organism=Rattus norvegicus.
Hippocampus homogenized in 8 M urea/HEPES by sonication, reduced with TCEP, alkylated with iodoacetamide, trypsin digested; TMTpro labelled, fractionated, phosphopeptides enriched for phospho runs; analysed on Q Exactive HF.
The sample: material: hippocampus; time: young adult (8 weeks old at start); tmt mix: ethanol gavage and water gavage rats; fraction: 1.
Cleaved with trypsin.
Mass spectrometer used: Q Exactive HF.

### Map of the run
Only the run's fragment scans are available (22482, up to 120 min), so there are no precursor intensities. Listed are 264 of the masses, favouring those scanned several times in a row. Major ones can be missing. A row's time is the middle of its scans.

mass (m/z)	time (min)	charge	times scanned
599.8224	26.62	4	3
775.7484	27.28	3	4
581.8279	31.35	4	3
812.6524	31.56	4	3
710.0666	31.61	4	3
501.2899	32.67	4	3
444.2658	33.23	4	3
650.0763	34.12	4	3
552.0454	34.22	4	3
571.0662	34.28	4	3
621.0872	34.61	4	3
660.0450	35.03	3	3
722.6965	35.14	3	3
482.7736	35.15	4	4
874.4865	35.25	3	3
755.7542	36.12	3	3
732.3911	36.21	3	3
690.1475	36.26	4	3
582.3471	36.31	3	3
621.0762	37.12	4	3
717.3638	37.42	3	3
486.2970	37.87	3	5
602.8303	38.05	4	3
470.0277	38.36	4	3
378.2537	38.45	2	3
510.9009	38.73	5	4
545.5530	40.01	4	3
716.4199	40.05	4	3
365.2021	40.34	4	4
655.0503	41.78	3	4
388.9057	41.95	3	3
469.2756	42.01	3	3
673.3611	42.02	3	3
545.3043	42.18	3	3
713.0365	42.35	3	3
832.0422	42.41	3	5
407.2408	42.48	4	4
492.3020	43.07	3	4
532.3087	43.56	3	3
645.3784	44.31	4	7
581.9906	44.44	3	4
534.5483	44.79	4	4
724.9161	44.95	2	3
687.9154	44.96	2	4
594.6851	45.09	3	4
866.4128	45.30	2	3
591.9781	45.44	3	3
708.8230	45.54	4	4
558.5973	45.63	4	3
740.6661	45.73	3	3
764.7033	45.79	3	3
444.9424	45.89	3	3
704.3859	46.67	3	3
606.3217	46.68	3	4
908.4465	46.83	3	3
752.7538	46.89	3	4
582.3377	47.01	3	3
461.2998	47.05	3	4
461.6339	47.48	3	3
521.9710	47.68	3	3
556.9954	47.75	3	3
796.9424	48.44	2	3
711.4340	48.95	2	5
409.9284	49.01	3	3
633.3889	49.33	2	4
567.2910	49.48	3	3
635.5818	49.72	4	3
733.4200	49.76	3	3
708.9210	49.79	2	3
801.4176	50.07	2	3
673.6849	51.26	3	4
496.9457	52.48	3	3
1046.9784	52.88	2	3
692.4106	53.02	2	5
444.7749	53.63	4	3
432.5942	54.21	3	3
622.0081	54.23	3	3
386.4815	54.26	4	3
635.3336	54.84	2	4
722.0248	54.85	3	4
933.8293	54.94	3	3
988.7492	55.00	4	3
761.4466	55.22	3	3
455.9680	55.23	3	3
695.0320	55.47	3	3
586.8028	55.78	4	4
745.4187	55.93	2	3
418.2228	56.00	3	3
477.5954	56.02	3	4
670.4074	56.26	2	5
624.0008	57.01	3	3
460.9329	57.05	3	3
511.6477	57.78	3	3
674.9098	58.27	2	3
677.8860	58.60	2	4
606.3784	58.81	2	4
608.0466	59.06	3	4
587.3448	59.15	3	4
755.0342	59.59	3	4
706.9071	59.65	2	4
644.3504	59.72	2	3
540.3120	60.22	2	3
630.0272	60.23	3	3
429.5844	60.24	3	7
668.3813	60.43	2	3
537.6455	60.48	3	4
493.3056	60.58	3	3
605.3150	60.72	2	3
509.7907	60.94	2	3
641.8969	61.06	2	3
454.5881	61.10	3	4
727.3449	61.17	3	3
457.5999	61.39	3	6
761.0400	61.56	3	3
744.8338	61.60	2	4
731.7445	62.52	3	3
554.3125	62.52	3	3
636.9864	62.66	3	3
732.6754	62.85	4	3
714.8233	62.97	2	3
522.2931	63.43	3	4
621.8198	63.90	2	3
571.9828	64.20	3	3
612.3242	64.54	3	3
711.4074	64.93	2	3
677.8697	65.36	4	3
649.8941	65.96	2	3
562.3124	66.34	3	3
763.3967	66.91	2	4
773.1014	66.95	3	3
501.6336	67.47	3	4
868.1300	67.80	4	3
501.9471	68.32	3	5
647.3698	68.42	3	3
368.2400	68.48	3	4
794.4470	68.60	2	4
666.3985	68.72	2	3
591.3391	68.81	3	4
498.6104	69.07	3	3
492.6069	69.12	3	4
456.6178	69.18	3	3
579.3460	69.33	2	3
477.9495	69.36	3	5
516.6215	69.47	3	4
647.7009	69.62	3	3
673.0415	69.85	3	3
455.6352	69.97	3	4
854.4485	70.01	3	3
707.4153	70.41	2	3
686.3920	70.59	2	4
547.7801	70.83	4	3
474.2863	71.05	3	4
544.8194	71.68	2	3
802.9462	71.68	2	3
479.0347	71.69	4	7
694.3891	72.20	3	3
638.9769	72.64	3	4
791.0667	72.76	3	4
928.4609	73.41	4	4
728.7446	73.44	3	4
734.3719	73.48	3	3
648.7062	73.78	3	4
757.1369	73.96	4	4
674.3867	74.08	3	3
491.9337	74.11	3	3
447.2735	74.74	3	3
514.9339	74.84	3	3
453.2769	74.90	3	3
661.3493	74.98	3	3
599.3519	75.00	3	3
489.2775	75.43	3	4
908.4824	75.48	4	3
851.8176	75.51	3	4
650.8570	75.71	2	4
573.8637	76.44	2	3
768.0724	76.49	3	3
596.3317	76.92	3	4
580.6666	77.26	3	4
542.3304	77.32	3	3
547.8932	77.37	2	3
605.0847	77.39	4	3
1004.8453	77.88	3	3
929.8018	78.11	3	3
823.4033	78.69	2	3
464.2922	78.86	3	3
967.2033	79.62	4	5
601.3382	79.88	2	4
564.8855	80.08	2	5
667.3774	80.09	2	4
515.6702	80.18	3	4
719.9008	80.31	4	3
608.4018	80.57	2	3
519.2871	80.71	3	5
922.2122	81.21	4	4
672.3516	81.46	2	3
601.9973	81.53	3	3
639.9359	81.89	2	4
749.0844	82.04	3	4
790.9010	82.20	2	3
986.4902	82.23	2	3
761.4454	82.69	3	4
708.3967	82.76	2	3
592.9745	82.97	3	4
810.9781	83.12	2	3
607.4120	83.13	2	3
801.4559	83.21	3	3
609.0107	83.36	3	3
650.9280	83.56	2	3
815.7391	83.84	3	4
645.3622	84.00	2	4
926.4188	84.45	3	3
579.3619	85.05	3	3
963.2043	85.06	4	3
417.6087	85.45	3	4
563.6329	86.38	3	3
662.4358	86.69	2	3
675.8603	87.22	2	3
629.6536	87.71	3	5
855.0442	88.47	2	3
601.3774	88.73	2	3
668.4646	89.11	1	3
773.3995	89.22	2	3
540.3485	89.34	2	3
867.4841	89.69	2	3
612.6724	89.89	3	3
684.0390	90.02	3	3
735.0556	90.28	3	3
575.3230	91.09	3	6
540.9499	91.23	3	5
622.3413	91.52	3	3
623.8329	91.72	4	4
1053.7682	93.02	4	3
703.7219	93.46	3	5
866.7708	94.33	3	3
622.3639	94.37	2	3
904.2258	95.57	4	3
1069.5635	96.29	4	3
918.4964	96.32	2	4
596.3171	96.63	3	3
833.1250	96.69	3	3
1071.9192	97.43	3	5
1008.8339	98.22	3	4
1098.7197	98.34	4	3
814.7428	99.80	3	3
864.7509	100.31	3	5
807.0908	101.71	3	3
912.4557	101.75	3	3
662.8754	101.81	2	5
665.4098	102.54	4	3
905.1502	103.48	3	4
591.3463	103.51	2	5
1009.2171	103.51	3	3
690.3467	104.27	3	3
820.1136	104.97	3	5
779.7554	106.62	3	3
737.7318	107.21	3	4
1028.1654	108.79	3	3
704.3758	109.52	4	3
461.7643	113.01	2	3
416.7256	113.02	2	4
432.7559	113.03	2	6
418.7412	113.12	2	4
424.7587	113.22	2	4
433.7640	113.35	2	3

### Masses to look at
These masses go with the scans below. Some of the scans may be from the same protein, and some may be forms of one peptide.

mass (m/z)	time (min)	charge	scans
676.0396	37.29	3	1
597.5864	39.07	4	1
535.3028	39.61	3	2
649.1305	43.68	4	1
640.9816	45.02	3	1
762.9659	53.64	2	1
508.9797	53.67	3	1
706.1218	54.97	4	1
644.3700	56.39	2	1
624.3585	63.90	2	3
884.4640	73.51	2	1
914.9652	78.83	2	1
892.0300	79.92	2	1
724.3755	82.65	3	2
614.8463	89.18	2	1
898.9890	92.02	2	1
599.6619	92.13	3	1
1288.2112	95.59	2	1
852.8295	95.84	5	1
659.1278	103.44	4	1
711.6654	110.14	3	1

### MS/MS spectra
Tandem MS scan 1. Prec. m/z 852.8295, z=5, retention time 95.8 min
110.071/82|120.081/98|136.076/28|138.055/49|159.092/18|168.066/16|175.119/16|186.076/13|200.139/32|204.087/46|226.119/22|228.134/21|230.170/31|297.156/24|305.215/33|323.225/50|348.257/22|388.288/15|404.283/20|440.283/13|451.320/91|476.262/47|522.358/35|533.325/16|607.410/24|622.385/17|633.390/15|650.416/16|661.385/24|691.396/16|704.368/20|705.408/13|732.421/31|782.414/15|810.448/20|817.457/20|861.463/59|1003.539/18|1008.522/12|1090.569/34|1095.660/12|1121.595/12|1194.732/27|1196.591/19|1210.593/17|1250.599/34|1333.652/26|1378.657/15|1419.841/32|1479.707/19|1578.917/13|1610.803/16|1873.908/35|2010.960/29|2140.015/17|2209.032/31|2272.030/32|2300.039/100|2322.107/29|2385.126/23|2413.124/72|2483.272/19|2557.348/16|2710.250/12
Explained peaks: y1 +K[TMTpro] = 451.320, y2 +A = 522.358, y3 +Q = 650.416, y4 +C[Carbamidomethyl] = 810.448, b8 = 1196.591, b9 +H = 1333.652, b14 = 1873.908, b15 +H = 2010.960, b16 +E = 2140.015, b17 +C[Carbamidomethyl] = 2300.039, b18 +I = 2413.124, y3-NH3 = 633.390, a1 = 348.257, a18 = 2385.126, int. PQA = 297.156, immonium H = 110.071, immonium F = 120.081, intact tag = 305.215
Peptide call: [TMTpro]-AIVDC[Carbamidomethyl]GFEHPSEVQHEC[Carbamidomethyl]IPQAILGMDVLC[Carbamidomethyl]QAK[TMTpro] (90%)

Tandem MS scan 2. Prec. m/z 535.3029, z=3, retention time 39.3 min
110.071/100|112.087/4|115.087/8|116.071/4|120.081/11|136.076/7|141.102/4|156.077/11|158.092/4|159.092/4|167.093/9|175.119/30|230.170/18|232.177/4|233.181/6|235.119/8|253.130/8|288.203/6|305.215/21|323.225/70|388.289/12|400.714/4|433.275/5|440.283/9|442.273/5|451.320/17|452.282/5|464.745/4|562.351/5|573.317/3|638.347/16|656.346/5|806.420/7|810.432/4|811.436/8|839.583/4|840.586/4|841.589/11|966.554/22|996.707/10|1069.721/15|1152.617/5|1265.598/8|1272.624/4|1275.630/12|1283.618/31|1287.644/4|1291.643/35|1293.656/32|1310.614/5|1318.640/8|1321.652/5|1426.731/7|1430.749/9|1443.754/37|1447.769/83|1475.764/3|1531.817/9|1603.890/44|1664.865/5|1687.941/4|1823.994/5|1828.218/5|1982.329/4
Explained peaks: y1 +R = 175.119, y5 = 966.554, y7 +AD = 1152.617, b1 +[TMTpro]-F = 452.282, b3 +AD = 638.347, y1-NH3 = 158.092, prec = 1603.890, immonium R-NH3 = 112.087, immonium F = 120.081, intact tag = 305.215
Peptide call: [TMTpro]-FADTEK[TMTpro]ER (85%)

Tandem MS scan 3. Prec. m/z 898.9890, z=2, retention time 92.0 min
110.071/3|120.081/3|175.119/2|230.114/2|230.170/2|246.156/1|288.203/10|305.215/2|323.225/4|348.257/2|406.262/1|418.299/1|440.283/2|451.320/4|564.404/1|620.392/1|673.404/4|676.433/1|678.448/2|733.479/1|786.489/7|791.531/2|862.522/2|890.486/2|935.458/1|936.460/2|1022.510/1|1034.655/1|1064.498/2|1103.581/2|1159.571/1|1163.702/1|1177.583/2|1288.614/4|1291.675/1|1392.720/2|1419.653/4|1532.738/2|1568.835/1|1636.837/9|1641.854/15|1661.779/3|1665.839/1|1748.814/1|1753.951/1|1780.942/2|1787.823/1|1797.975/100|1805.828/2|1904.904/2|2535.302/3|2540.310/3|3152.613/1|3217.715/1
Explained peaks: y1 +R = 175.119, y2 +A = 246.156, y9 = 935.458, y10 +E = 1064.498, y11 +L = 1177.583, b1 +[TMTpro]-T = 406.262, b3 +TL = 620.392, b4 +L = 733.479, b5 +E = 862.522, y11-H2O = 1159.571, immonium F = 120.081, intact tag = 305.215
Peptide call: [TMTpro]-TTLLEGFAGVEEAR (90%)

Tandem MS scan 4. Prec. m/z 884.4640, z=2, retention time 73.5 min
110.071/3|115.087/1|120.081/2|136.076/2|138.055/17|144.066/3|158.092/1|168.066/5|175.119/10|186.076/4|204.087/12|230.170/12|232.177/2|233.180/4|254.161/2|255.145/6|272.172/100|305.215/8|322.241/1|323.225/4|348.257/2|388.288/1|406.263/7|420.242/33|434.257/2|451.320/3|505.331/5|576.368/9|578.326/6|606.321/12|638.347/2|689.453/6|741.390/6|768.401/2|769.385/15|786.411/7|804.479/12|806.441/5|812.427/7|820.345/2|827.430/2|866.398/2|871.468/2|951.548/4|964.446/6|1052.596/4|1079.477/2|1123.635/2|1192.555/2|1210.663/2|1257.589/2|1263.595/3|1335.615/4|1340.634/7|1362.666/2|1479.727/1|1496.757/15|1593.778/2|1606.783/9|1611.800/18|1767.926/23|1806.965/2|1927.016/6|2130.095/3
Explained peaks: y1 +R = 175.119, y2 +P = 272.172, y9 = 964.446, y10 +D = 1079.477, y11 +I = 1192.555, y12 +A = 1263.595, y13 +V = 1362.666, b1 +[TMTpro]-T = 406.263, b2 +V = 505.331, b3 +A = 576.368, b4 +I = 689.453, b5 +D = 804.479, b6 +F = 951.548, b7 +T = 1052.596, b8 +A = 1123.635, b9 +S = 1210.663, b12 +NGD = 1496.757, y1-NH3 = 158.092, y2-H2O = 254.161, y2-NH3 = 255.145, b12-NH3 = 1479.727, prec = 1767.926, immonium F = 120.081, intact tag = 305.215
Peptide call: [TMTpro]-TVAIDFTASNGDPR (99%)

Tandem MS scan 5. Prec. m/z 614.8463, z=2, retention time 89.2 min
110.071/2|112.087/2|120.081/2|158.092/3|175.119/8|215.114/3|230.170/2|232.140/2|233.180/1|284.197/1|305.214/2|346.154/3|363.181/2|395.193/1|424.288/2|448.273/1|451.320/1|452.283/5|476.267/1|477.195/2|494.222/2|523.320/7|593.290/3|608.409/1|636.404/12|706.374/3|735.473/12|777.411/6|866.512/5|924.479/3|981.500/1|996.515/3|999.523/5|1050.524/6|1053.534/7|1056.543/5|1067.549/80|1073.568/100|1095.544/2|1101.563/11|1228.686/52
Explained peaks: y1 +R = 175.119, y2 +G = 232.140, y3 +M = 363.181, y4 +M = 494.222, y5 +V = 593.290, y6 +I = 706.374, y7 +A = 777.411, b1 +[TMTpro]-F = 452.283, b2 +A = 523.320, b3 +I = 636.404, b4 +V = 735.473, b5 +M = 866.512, y1-NH3 = 158.092, y2-NH3 = 215.114, y3-NH3 = 346.154, y4-NH3 = 477.195, a1 = 424.288, a3 = 608.409, prec = 1228.686, int. AIV = 284.197, immonium R-NH3 = 112.087, immonium F = 120.081, intact tag = 305.214
Peptide call: [TMTpro]-FAIVMMGR (99%)

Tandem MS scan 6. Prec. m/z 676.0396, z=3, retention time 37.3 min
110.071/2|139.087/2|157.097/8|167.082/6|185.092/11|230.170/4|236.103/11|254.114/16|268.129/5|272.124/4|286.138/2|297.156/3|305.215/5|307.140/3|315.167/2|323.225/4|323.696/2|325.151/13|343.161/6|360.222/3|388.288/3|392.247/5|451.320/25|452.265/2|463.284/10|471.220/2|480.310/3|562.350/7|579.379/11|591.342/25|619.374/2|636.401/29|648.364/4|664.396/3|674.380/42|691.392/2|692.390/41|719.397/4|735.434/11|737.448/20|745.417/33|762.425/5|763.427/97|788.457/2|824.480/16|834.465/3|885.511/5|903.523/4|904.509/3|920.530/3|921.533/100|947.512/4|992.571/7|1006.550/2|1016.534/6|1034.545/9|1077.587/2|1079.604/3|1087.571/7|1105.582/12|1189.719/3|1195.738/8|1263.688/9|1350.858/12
Explained peaks: y1 +K[TMTpro] = 451.320, y2 +Q = 579.379, y3 +G = 636.401, y4 +T = 737.448, y5 +S = 824.480, y6 +P = 921.533, y7 +A = 992.571, y8 +S = 1079.604, y10 +PS = 1263.688, b1 +[TMTpro]-S = 392.247, b2 +A = 463.284, b3 +Q = 591.342, b4 +T = 692.390, b5 +A = 763.427, b7 +PS = 947.512, b8 +S = 1034.545, b9 +A = 1105.582, y2-NH3 = 562.350, y3-NH3 = 619.374, y4-H2O^2 = 360.222, y6-H2O = 903.523, y6-NH3 = 904.509, y6-H2O^2 = 452.265, b4-H2O = 674.380, b5-H2O = 745.417, b8-H2O = 1016.534, b9-H2O = 1087.571, a4 = 664.396, a5 = 735.434, a8 = 1006.550, a9 = 1077.587, int. PS-CO = 157.097, int. PS-H2O = 167.082, int. PS = 185.092, int. PSS-H2O = 254.114, int. PST-H2O = 268.129, int. PSS = 272.124, int. PST = 286.138, int. APSS = 343.161, int. PSTGQ = 471.220, intact tag = 305.215
Peptide call: [TMTpro]-SAQTAPSSAPSTGQK[TMTpro] (99%)

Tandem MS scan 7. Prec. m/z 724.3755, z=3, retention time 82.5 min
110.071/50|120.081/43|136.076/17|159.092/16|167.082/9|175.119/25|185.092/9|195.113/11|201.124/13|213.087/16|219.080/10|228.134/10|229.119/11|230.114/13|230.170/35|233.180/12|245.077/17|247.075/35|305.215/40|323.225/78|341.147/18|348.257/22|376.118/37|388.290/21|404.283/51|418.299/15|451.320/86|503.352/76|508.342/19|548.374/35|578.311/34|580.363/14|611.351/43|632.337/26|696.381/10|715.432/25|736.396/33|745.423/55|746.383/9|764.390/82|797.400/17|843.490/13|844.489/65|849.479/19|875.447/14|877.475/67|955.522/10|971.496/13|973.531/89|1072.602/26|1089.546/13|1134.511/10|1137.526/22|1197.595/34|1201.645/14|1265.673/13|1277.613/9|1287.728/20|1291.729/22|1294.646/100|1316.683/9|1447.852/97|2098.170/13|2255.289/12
Explained peaks: y1 +K[TMTpro] = 451.320, y2 +C[Carbamidomethyl] = 611.351, y5 +SC[Carbamidomethyl]L = 971.496, y7 +PE = 1197.595, y8 +P = 1294.646, b3 +[TMTpro]-EGS = 578.311, b4 +W = 764.390, b5 +I = 877.475, y8-NH3 = 1277.613, b4-H2O = 746.383, a4 = 736.396, a5 = 849.479, immonium W = 159.092, intact tag = 305.215
Peptide call: [TMTpro]-EGSWIPPESC[Carbamidomethyl]LC[Carbamidomethyl]K[TMTpro] (99%)

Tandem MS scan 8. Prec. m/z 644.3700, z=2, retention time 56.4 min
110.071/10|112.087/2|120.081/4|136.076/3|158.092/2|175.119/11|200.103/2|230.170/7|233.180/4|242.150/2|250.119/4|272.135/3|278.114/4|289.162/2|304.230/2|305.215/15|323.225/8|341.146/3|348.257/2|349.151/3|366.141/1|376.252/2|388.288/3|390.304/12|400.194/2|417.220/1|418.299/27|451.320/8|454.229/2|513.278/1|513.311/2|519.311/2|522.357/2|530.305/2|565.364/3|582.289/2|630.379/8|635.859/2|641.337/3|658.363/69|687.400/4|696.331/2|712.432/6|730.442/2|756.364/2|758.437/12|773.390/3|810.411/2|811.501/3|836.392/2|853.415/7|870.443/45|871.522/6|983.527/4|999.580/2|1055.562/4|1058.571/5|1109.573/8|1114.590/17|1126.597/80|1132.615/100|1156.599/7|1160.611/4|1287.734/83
Explained peaks: y1 +R = 175.119, y2 +N = 289.162, y3 +Q = 417.220, y4 +L = 530.305, y6 +GA = 658.363, y7 +N[Deamidated] = 773.390, y8 +P = 870.443, b1 +[TMTpro]-L = 418.299, b3 +PN[Deamidated] = 630.379, b4 +G = 687.400, b5 +A = 758.437, b6 +L = 871.522, b7 +Q = 999.580, y1-NH3 = 158.092, y2-NH3 = 272.135, y3-NH3 = 400.194, y4-NH3 = 513.278, y6-NH3 = 641.337, y7-NH3 = 756.364, y8-NH3 = 853.415, a1 = 390.304, a5 = 730.442, prec-NH3^2 = 635.859, prec = 1287.734, int. GAL = 242.150, int. PN[Deamidated]GA = 341.146, int. PN[Deamidated]GAL = 454.229, int. PN[Deamidated]GALQ = 582.289, immonium R-NH3 = 112.087, intact tag = 305.215
Peptide call: [TMTpro]-LPN[Deamidated]GALQNR (99%)

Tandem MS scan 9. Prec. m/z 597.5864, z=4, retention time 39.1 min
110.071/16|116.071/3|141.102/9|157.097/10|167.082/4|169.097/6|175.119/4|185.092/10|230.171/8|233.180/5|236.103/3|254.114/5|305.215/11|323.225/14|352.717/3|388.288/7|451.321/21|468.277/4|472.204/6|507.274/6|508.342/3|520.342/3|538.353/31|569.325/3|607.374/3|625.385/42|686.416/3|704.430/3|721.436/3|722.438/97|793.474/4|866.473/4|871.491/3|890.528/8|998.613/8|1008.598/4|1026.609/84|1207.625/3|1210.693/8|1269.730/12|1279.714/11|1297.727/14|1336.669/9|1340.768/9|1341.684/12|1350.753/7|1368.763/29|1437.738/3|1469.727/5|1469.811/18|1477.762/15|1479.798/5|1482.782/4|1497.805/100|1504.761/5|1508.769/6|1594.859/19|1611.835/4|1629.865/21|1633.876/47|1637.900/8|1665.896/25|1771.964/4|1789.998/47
Explained peaks: y1 +K[TMTpro] = 451.321, y2 +S = 538.353, y3 +S = 625.385, y4 +P = 722.438, y5 +A = 793.474, y6 +P = 890.528, b2 +[TMTpro]-SD = 507.274, b4 +SK[TMTpro] = 1026.609, b6 +PS = 1210.693, b7 +S = 1297.727, b8 +A = 1368.763, b9 +E = 1497.805, b10 +P = 1594.859, b11 +A = 1665.896, y2-H2O = 520.342, y3-H2O = 607.374, y4-H2O = 704.430, y4-H2O^2 = 352.717, b4-H2O = 1008.598, b7-H2O = 1279.714, b8-H2O = 1350.753, b9-H2O = 1479.798, a4 = 998.613, a7 = 1269.730, a8 = 1340.768, a9 = 1469.811, a11 = 1637.900, int. PA-CO = 141.102, int. PS-CO = 157.097, int. PS-H2O = 167.082, int. PA = 169.097, int. PS = 185.092, int. PSSAE = 472.204, intact tag = 305.215
Peptide call: [TMTpro]-SDSK[TMTpro]PSSAEPAPSSK[TMTpro] (99%)

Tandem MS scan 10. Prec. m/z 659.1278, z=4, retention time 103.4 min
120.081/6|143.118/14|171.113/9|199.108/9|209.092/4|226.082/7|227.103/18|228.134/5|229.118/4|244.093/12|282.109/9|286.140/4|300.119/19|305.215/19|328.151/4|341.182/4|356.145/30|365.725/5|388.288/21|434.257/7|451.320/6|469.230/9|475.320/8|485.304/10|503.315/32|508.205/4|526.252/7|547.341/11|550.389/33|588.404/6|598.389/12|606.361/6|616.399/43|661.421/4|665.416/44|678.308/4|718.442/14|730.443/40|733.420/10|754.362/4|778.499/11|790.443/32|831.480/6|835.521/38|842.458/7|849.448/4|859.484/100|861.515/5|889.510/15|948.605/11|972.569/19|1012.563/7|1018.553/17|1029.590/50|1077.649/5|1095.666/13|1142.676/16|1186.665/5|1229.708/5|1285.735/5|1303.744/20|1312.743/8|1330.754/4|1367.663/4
Explained peaks: y2 +K[TMTpro]V = 550.389, y3 +D = 665.416, y4 +L = 778.499, y5 +G = 835.521, y6 +L = 948.605, y7 +E = 1077.649, y9 +PE = 1303.744, b2 +[TMTpro]-PT = 503.315, b3 +L = 616.399, b4 +N = 730.443, b5 +E = 859.484, b6 +L = 972.569, b7 +G = 1029.590, b8 +I = 1142.676, b9 +S = 1229.708, b10 +T = 1330.754, y9-H2O = 1285.735, b2-H2O = 485.304, b3-H2O = 598.389, b5-NH3 = 842.458, b7-NH3 = 1012.563, b10-H2O = 1312.743, a2 = 475.320, a3 = 588.404, int. LG-CO = 143.118, int. LG = 171.113, int. TP = 199.108, int. PE-H2O = 209.092, int. NE-H2O = 226.082, int. PE = 227.103, int. LN = 228.134, int. LD = 229.118, int. NE = 244.093, int. STP = 286.140, int. TPE = 328.151, int. PEE = 356.145, int. PEEL = 469.230, int. PEELG = 526.252, int. LDK[TMTpro] = 661.421, int. GLDK[TMTpro] = 718.442, intact tag = 305.215
Peptide call: [TMTpro]-PTLNELGISTPEELGLDK[TMTpro]V (99%)

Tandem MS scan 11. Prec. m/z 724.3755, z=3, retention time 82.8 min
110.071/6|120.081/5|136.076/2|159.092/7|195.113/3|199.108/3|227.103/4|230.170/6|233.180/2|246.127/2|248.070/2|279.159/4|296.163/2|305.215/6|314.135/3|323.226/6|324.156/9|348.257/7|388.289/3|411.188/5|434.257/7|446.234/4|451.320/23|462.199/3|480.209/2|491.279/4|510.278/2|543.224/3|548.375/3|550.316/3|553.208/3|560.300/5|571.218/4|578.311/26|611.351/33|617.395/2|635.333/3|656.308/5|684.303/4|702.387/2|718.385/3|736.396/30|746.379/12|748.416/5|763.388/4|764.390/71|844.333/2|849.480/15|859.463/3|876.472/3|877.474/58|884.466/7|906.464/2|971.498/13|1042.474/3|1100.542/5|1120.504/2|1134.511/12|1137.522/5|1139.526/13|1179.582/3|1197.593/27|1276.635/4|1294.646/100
Same precursor as scan 7 and at about the same time. The peaks in common include scan 7's b3, b4, b5, y1, y2, y5, y7 and y8.
Explained peaks: y1 +K[TMTpro] = 451.320, y2 +C[Carbamidomethyl] = 611.351, y4 +C[Carbamidomethyl]L = 884.466, y5 +S = 971.498, y6 +E = 1100.542, y7 +P = 1197.593, y8 +P = 1294.646, b1 +[TMTpro]-E = 434.257, b2 +G = 491.279, b3 +S = 578.311, b4 +W = 764.390, b5 +I = 877.474, y7-H2O = 1179.582, y8-H2O = 1276.635, b3-H2O = 560.300, b4-H2O = 746.379, b5-H2O = 859.463, a3 = 550.316, a4 = 736.396, a5 = 849.480, int. PP = 195.113, int. PE-CO = 199.108, int. PE = 227.103, int. SC[Carbamidomethyl] = 248.070, int. PES = 314.135, int. PPE = 324.156, int. PPES = 411.188, int. PPESC[Carbamidomethyl] = 571.218, int. PPESC[Carbamidomethyl]L = 684.303, immonium W = 159.092, intact tag = 305.215
Peptide call: [TMTpro]-EGSWIPPESC[Carbamidomethyl]LC[Carbamidomethyl]K[TMTpro] (99%)

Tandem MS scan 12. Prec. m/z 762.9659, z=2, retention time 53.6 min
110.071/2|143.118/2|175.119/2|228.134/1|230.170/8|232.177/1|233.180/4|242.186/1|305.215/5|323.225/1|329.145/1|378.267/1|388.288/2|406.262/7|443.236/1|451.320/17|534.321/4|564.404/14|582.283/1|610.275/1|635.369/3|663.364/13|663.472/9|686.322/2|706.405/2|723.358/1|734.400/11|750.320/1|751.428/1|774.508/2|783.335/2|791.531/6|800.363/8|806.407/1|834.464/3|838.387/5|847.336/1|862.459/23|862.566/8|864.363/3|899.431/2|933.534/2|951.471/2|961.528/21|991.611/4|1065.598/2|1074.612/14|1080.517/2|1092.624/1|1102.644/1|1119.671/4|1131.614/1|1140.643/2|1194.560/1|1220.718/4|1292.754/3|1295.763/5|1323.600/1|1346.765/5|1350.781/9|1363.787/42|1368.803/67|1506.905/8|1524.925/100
Explained peaks: y1 +K[TMTpro] = 451.320, y2 +L = 564.404, y3 +V = 663.472, y4 +Q = 791.531, y5 +A = 862.566, y6 +E = 991.611, y7 +Q = 1119.671, b1 +[TMTpro]-T = 406.262, b2 +Q = 534.321, b3 +E = 663.364, b4 +A = 734.400, b5 +Q = 862.459, b6 +V = 961.528, b7 +L = 1074.612, y4-NH3 = 774.508, y7-NH3 = 1102.644, a1 = 378.267, a3 = 635.369, a4 = 706.405, a5 = 834.464, a6 = 933.534, prec = 1524.925, int. QEA = 329.145, intact tag = 305.215
Peptide call: [TMTpro]-TQEAQVLK[TMTpro] (99%)

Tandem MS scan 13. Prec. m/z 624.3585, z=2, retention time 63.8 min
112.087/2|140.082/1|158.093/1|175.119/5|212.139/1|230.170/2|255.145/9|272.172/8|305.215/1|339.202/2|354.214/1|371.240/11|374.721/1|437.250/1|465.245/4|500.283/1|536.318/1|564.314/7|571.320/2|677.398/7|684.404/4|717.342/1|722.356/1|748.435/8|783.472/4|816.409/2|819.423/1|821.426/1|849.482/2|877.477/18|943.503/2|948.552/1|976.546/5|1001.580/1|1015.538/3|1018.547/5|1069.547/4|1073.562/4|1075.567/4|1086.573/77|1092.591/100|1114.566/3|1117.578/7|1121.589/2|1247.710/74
Explained peaks: y1 +R = 175.119, y2 +P = 272.172, y3 +V = 371.240, y4 +E = 500.283, y5 +A = 571.320, y6 +L = 684.404, y7 +V = 783.472, b1 +[TMTpro]-C[Carbamidomethyl] = 465.245, b2 +V = 564.314, b3 +L = 677.398, b4 +A = 748.435, b5 +E = 877.477, b6 +V = 976.546, y1-NH3 = 158.093, y2-NH3 = 255.145, y3-NH3 = 354.214, a1 = 437.250, a2 = 536.318, a5 = 849.482, a6 = 948.552, prec = 1247.710, immonium R-NH3 = 112.087, intact tag = 305.215
Peptide call: [TMTpro]-C[Carbamidomethyl]VLAEVPR (99%)

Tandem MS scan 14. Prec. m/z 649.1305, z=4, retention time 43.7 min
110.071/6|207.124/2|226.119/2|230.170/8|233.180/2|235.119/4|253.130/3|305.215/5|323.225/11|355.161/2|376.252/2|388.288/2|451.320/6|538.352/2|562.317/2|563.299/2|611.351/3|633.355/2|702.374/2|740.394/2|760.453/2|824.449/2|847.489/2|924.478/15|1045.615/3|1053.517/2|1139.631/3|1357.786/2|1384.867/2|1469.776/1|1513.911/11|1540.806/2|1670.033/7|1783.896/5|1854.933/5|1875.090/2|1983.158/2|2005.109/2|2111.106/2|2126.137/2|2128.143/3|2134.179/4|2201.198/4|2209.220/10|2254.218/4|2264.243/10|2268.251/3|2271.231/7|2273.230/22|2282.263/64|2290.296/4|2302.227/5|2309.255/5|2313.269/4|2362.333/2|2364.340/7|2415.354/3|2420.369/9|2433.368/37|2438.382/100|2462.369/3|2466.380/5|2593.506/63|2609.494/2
Explained peaks: y1 +K[TMTpro] = 451.320, y2 +C[Carbamidomethyl] = 611.351, y3 +E = 740.394, y5 +PS = 924.478, y6 +E = 1053.517, b2 +[TMTpro]-EE = 563.299, b6 = 1670.033, b9 +PSE = 1983.158, prec = 2593.506, intact tag = 305.215
Peptide call: [TMTpro]-EEIK[TMTpro]K[TMTpro]EPSEC[Carbamidomethyl]K[TMTpro] (90%)

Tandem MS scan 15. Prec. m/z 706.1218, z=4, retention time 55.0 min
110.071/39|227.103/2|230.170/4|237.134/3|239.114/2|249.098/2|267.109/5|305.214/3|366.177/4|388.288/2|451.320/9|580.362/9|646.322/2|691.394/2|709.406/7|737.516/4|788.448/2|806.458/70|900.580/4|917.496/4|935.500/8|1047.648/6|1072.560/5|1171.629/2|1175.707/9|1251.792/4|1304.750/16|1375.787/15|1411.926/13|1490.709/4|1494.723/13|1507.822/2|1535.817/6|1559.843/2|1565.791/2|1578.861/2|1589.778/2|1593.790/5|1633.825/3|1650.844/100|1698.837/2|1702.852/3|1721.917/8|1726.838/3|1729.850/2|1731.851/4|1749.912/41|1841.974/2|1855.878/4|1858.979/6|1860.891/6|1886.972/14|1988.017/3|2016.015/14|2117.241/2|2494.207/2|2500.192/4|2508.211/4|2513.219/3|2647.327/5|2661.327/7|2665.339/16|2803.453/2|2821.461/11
Explained peaks: y1 +K[TMTpro] = 451.320, y2 +E = 580.362, y3 +E = 709.406, y4 +P = 806.458, y5 +E = 935.500, y6 +H = 1072.560, y7 +V = 1171.629, b1 +[TMTpro]-K[TMTpro] = 737.516, b2 +Y = 900.580, b3 +F = 1047.648, b4 +Q = 1175.707, b5 +E = 1304.750, b6 +A = 1375.787, b7 +C[Carbamidomethyl] = 1535.817, b8 +D = 1650.844, b9 +V = 1749.912, b10 +H = 1886.972, b11 +E = 2016.015, y3-H2O = 691.394, y4-H2O = 788.448, y5-H2O = 917.496, b8-NH3 = 1633.825, a7 = 1507.822, a9 = 1721.917, a10 = 1858.979, a11 = 1988.017, prec = 2821.461, int. EP = 227.103, int. VH = 237.134, int. HE-CO = 239.114, int. HE-H2O = 249.098, int. HE = 267.109, int. VHE = 366.177, immonium H = 110.071, intact tag = 305.214
Peptide call: [TMTpro]-K[TMTpro]YFQEAC[Carbamidomethyl]DVHEPEEK[TMTpro] (99%)

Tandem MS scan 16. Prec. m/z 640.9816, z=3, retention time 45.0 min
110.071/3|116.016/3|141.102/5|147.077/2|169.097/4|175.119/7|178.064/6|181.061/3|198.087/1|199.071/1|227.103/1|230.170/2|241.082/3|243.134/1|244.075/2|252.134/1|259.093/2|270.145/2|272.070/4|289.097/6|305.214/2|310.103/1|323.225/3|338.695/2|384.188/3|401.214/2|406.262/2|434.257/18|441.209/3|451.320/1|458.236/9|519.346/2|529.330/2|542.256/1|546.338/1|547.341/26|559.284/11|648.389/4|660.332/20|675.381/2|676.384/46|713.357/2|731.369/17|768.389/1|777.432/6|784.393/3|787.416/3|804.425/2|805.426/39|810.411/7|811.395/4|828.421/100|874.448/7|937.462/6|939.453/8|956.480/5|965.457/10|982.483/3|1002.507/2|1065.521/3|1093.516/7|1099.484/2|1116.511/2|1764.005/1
Explained peaks: y1 +R = 175.119, y3 +PE = 401.214, y4 +G = 458.236, y5 +T = 559.284, y6 +T = 660.332, y7 +A = 731.369, y8 +P = 828.421, y9 +Q = 956.480, y10 +C[Carbamidomethyl] = 1116.511, b1 +[TMTpro]-E = 434.257, b2 +L = 547.341, b3 +E = 676.384, b4 +E = 805.426, b5 +C[Carbamidomethyl] = 965.457, b6 +Q = 1093.516, y3-NH3 = 384.188, y4-NH3 = 441.209, y5-NH3 = 542.256, y7-H2O = 713.357, y8-H2O = 810.411, y8-NH3 = 811.395, y9-NH3 = 939.453, y10-NH3 = 1099.484, b2-H2O = 529.330, b4-H2O = 787.416, a1 = 406.262, a2 = 519.346, a3 = 648.389, a4 = 777.432, a5 = 937.462, a6 = 1065.521, int. PA-CO = 141.102, int. PA = 169.097, int. PE = 227.103, int. EE-H2O = 241.082, int. LE = 243.134, int. PAT-H2O = 252.134, int. EE = 259.093, int. PAT = 270.145, int. C[Carbamidomethyl]Q = 289.097, intact tag = 305.214
Peptide call: [TMTpro]-ELEEC[Carbamidomethyl]QPATTGPER (99%)

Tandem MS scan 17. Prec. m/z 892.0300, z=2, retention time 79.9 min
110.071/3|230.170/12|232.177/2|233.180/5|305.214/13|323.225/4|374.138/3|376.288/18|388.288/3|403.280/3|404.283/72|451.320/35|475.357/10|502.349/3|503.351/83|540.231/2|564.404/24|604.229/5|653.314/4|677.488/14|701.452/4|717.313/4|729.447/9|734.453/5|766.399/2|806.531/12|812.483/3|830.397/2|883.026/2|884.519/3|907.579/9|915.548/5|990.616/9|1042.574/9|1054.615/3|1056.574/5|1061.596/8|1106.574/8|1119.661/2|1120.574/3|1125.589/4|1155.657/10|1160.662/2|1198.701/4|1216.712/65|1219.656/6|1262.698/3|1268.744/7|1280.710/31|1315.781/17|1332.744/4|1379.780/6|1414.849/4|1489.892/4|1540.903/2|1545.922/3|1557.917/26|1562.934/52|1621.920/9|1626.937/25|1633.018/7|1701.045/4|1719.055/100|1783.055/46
Explained peaks: y1 +K[TMTpro] = 451.320, y2 +L = 564.404, y3 +I = 677.488, y4 +E = 806.531, y5 +T = 907.579, y6 +M[Oxidation] = 1054.615, y8 +PE = 1280.710, y9 +V = 1379.780, b1 +[TMTpro]-V = 404.283, b2 +V = 503.351, b4 +PE = 729.447, b7 +M[Oxidation]TE = 1106.574, b8 +I = 1219.656, b9 +L = 1332.744, y6-CH4SO = 990.616, y7-CH4SO = 1119.661, y8-CH4SO = 1216.712, y8-H2O = 1262.698, y9-CH4SO = 1315.781, b5-CH4SO = 812.483, b7-CH4SO = 1042.574, b8-CH4SO = 1155.657, b9-CH4SO = 1268.744, a1 = 376.288, a2 = 475.357, a4 = 701.452, prec-H2O^2 = 883.026, prec = 1783.055, int. PEM[Oxidation] = 374.138, int. PEM[Oxidation]TE = 604.229, int. PEM[Oxidation]TEI = 717.313, intact tag = 305.214
Peptide call: [TMTpro]-VVPEM[Oxidation]TEILK[TMTpro] (99%)

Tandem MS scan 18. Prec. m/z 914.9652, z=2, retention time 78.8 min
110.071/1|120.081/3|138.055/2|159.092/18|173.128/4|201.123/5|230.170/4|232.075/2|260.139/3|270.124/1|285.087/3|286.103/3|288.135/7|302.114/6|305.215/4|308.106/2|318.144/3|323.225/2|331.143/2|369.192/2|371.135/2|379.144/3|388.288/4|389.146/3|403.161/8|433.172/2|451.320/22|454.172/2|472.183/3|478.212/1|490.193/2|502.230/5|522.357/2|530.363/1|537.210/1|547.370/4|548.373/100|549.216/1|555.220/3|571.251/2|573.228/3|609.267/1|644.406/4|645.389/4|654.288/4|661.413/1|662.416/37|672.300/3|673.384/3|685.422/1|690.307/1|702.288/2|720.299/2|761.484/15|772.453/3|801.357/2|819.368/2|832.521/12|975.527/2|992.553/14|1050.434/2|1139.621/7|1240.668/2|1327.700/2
Explained peaks: y1 +K[TMTpro] = 451.320, y2 +P = 548.373, y3 +N = 662.416, y4 +V = 761.484, y5 +A = 832.521, y6 +C[Carbamidomethyl] = 992.553, y7 +F = 1139.621, y8 +T = 1240.668, y9 +S = 1327.700, b2 +VT = 201.123, b4 +WD = 502.230, b6 +ST = 690.307, y2-H2O = 530.363, y3-H2O = 644.406, y3-NH3 = 645.389, y6-NH3 = 975.527, b3-H2O = 369.192, b5-H2O = 571.251, b6-H2O = 672.300, b7-H2O = 819.368, b9-H2O = 1050.434, a2 = 173.128, int. C[Carbamidomethyl]A = 232.075, int. TW-CO = 260.139, int. TW-H2O = 270.124, int. TW = 288.135, int. WD = 302.114, int. FC[Carbamidomethyl] = 308.106, int. C[Carbamidomethyl]AV = 331.143, int. WDS-H2O = 371.135, int. FC[Carbamidomethyl]A = 379.144, int. WDS = 389.146, int. TWD = 403.161, int. FC[Carbamidomethyl]AV = 478.212, int. TWDS = 490.193, immonium F = 120.081, immonium W = 159.092, intact tag = 305.215
Peptide call: VTWDSTFC[Carbamidomethyl]AVNPK[TMTpro] (99%)

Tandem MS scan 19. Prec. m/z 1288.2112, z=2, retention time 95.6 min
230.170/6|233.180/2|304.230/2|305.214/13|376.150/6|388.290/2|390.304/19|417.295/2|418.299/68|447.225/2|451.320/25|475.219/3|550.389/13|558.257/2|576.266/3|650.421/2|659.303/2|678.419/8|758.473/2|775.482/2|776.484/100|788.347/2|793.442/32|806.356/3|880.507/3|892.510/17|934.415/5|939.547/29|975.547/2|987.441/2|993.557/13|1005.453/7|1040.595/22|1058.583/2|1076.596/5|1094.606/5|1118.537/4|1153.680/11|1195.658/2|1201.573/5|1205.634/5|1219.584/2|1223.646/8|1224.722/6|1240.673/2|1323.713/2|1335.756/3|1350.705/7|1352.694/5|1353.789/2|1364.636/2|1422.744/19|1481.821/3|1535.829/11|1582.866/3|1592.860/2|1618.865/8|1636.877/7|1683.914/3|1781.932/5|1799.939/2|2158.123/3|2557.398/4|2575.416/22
Explained peaks: y1 +K[TMTpro] = 451.320, y2 +V = 550.389, y4 +PE = 776.484, y5 +Y = 939.547, y6 +T = 1040.595, y7 +L = 1153.680, y8 +A = 1224.722, y10 +EQ = 1481.821, y11 +T = 1582.866, y12 +T = 1683.914, y16 = 2158.123, b1 +[TMTpro]-L = 418.299, b3 +PY = 678.419, b4 +D = 793.442, b5 +V = 892.510, b6 +T = 993.557, b7 +T = 1094.606, b8 +E = 1223.646, b10 +QA = 1422.744, b11 +L = 1535.829, b12 +T = 1636.877, b13 +Y = 1799.939, y4-H2O = 758.473, y9-NH3 = 1335.756, b6-H2O = 975.547, b7-H2O = 1076.596, b8-H2O = 1205.634, b12-H2O = 1618.865, b13-H2O = 1781.932, a1 = 390.304, a3 = 650.421, a8 = 1195.658, prec = 2575.416, int. PYD = 376.150, int. PYDV = 475.219, int. PYDVT = 576.266, intact tag = 305.214
Peptide call: [TMTpro]-LPYDVTTEQALTYPEVK[TMTpro] (99%)

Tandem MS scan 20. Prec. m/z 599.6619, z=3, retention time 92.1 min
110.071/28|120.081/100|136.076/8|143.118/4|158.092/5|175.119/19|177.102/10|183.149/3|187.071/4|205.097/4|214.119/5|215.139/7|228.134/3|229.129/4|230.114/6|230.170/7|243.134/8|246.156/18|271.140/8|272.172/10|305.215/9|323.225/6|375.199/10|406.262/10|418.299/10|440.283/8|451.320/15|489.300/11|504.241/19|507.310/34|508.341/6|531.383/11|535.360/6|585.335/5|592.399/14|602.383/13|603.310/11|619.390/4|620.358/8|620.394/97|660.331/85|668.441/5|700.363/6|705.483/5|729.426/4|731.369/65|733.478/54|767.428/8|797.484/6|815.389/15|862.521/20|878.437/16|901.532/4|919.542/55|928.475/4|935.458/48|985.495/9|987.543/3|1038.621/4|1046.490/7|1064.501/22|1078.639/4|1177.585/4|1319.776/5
Same neutral mass as scan 3, in a different charge state and at about the same time. Recurring here: that scan's b3, b4, b5, y1, y2, y9, y10 and y11.
Explained peaks: y1 +R = 175.119, y2 +A = 246.156, y3 +E = 375.199, y4 +E = 504.241, y5 +V = 603.310, y6 +G = 660.331, y7 +A = 731.369, y8 +F = 878.437, y9 +G = 935.458, y10 +E = 1064.501, y11 +L = 1177.585, b1 +[TMTpro]-T = 406.262, b2 +T = 507.310, b3 +L = 620.394, b4 +L = 733.478, b5 +E = 862.521, b6 +G = 919.542, y1-NH3 = 158.092, y2-NH3 = 229.129, y10-H2O = 1046.490, b2-H2O = 489.300, b3-H2O = 602.383, b6-H2O = 901.532, a3 = 592.399, a4 = 705.483, int. GF-CO = 177.102, int. EG = 187.071, int. GF = 205.097, int. TL = 215.139, int. AGV = 228.134, int. LE = 243.134, immonium F = 120.081, intact tag = 305.215
Peptide call: [TMTpro]-TTLLEGFAGVEEAR (99%)

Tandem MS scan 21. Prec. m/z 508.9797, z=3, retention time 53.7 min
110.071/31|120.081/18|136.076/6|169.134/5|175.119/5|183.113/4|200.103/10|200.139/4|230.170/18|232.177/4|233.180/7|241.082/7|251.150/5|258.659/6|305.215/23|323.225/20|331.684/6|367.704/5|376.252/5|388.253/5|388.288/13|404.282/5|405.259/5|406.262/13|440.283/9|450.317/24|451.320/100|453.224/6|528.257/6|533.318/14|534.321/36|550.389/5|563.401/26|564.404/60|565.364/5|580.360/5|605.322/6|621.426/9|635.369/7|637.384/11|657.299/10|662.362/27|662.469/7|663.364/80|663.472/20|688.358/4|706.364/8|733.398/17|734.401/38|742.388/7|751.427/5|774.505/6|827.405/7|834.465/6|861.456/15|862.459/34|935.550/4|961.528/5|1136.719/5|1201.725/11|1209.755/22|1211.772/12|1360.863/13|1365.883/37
The same neutral mass as scan 12, in a different charge state and at about the same time. Shared peaks include that scan's b2, b3, b4, b5, b6, y1, y2 and y3.
Explained peaks: y1 +K[TMTpro] = 451.320, y2 +L = 564.404, y3 +V = 663.472, b1 +[TMTpro]-T = 406.262, b2 +Q = 534.321, b3 +E = 663.364, b4 +A = 734.401, b5 +Q = 862.459, b6 +V = 961.528, y4-NH3 = 774.505, a3 = 635.369, a5 = 834.465, int. AQ = 200.103, intact tag = 305.215
Peptide call: [TMTpro]-TQEAQVLK[TMTpro] (99%)

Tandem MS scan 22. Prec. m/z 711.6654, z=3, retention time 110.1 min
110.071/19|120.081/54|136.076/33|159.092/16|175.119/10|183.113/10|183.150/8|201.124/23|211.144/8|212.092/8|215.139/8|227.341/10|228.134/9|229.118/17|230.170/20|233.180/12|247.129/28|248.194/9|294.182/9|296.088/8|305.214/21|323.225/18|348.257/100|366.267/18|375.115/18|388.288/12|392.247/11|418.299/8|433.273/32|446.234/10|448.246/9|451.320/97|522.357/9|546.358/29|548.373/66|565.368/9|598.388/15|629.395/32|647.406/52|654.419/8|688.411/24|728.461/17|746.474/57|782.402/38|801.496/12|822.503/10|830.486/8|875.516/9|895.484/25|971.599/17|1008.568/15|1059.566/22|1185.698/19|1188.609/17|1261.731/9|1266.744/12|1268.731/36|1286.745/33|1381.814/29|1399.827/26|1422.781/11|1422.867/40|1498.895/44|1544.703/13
Explained peaks: y2 +DI = 247.129, b1 +[TMTpro]-Q = 433.273, b2 +L = 546.358, b3 +T = 647.406, b4 +V = 746.474, b5 +E = 875.516, y2-H2O = 229.118, b3-H2O = 629.395, b4-H2O = 728.461, b7-H3PO4 = 1059.566, b8-H3PO4 = 1188.609, int. SGDD = 375.115, intact tag = 305.214
Peptide call: [TMTpro]-QLTVES[Phospho]DESGDDLLDI (95%)

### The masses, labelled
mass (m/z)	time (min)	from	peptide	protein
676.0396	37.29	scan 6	[TMTpro]-SAQTAPSSAPSTGQK[TMTpro]	Nup214
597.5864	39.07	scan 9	[TMTpro]-SDSK[TMTpro]PSSAEPAPSSK[TMTpro]	Basp1
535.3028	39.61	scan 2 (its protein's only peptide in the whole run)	[TMTpro]-FADTEK[TMTpro]ER	Celf3 (rests on one peptide)
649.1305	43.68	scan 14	[TMTpro]-EEIK[TMTpro]K[TMTpro]EPSEC[Carbamidomethyl]K[TMTpro]	Camsap2
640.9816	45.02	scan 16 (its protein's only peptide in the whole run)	[TMTpro]-ELEEC[Carbamidomethyl]QPATTGPER	Igdcc4 (rests on one peptide)
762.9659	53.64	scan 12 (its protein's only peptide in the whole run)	[TMTpro]-TQEAQVLK[TMTpro]	Stmn3 (rests on one peptide)
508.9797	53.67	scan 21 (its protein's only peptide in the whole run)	[TMTpro]-TQEAQVLK[TMTpro]	Stmn3 (rests on one peptide)
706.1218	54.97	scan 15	[TMTpro]-K[TMTpro]YFQEAC[Carbamidomethyl]DVHEPEEK[TMTpro]	Iqgap2
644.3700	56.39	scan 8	[TMTpro]-LPN[Deamidated]GALQNR	Camsap2
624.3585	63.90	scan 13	[TMTpro]-C[Carbamidomethyl]VLAEVPR	Cpne6
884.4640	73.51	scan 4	[TMTpro]-TVAIDFTASNGDPR	Cpne6
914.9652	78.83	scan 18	VTWDSTFC[Carbamidomethyl]AVNPK[TMTpro]	Coro1b
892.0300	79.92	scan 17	[TMTpro]-VVPEM[Oxidation]TEILK[TMTpro]	Etfa
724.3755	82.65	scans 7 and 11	[TMTpro]-EGSWIPPESC[Carbamidomethyl]LC[Carbamidomethyl]K[TMTpro]	Iqgap2
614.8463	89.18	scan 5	[TMTpro]-FAIVMMGR	Usp7
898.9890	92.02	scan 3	[TMTpro]-TTLLEGFAGVEEAR	Nup214
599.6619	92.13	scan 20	[TMTpro]-TTLLEGFAGVEEAR	Nup214
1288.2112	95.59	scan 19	[TMTpro]-LPYDVTTEQALTYPEVK[TMTpro]	Iqgap2
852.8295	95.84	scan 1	[TMTpro]-AIVDC[Carbamidomethyl]GFEHPSEVQHEC[Carbamidomethyl]IPQAILGMDVLC[Carbamidomethyl]QAK[TMTpro]	Ddx39b (or a close relative)
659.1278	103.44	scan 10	[TMTpro]-PTLNELGISTPEELGLDK[TMTpro]V	Cox5a
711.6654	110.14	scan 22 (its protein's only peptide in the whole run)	[TMTpro]-QLTVES[Phospho]DESGDDLLDI	Nalcn (rests on one peptide)

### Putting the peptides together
- Scans 3, 6 and 20: 2 peptides of Nucleoporin 214 (Nup214, D4ACK1). These scans cover residues 647-661 and 766-779 of its 2143 residues.
- Scans 4 and 13: 2 peptides of Copine-6 (Cpne6, A6KH05). These scans cover residues 308-321 and 521-528 of its 557 residues.
- Scans 7, 11, 15 and 19: 3 peptides of IQ motif containing GTPase activating protein 2 (Iqgap2, A0A8I6AM38). These scans cover residues 619-631, 1025-1041 and 1177-1191 of its 1575 residues.
- Scans 8 and 14: 2 peptides of Calmodulin-regulated spectrin-associated protein 2 (Camsap2, D4AEC2). These scans cover residues 513-521 and 1029-1039 of its 1470 residues.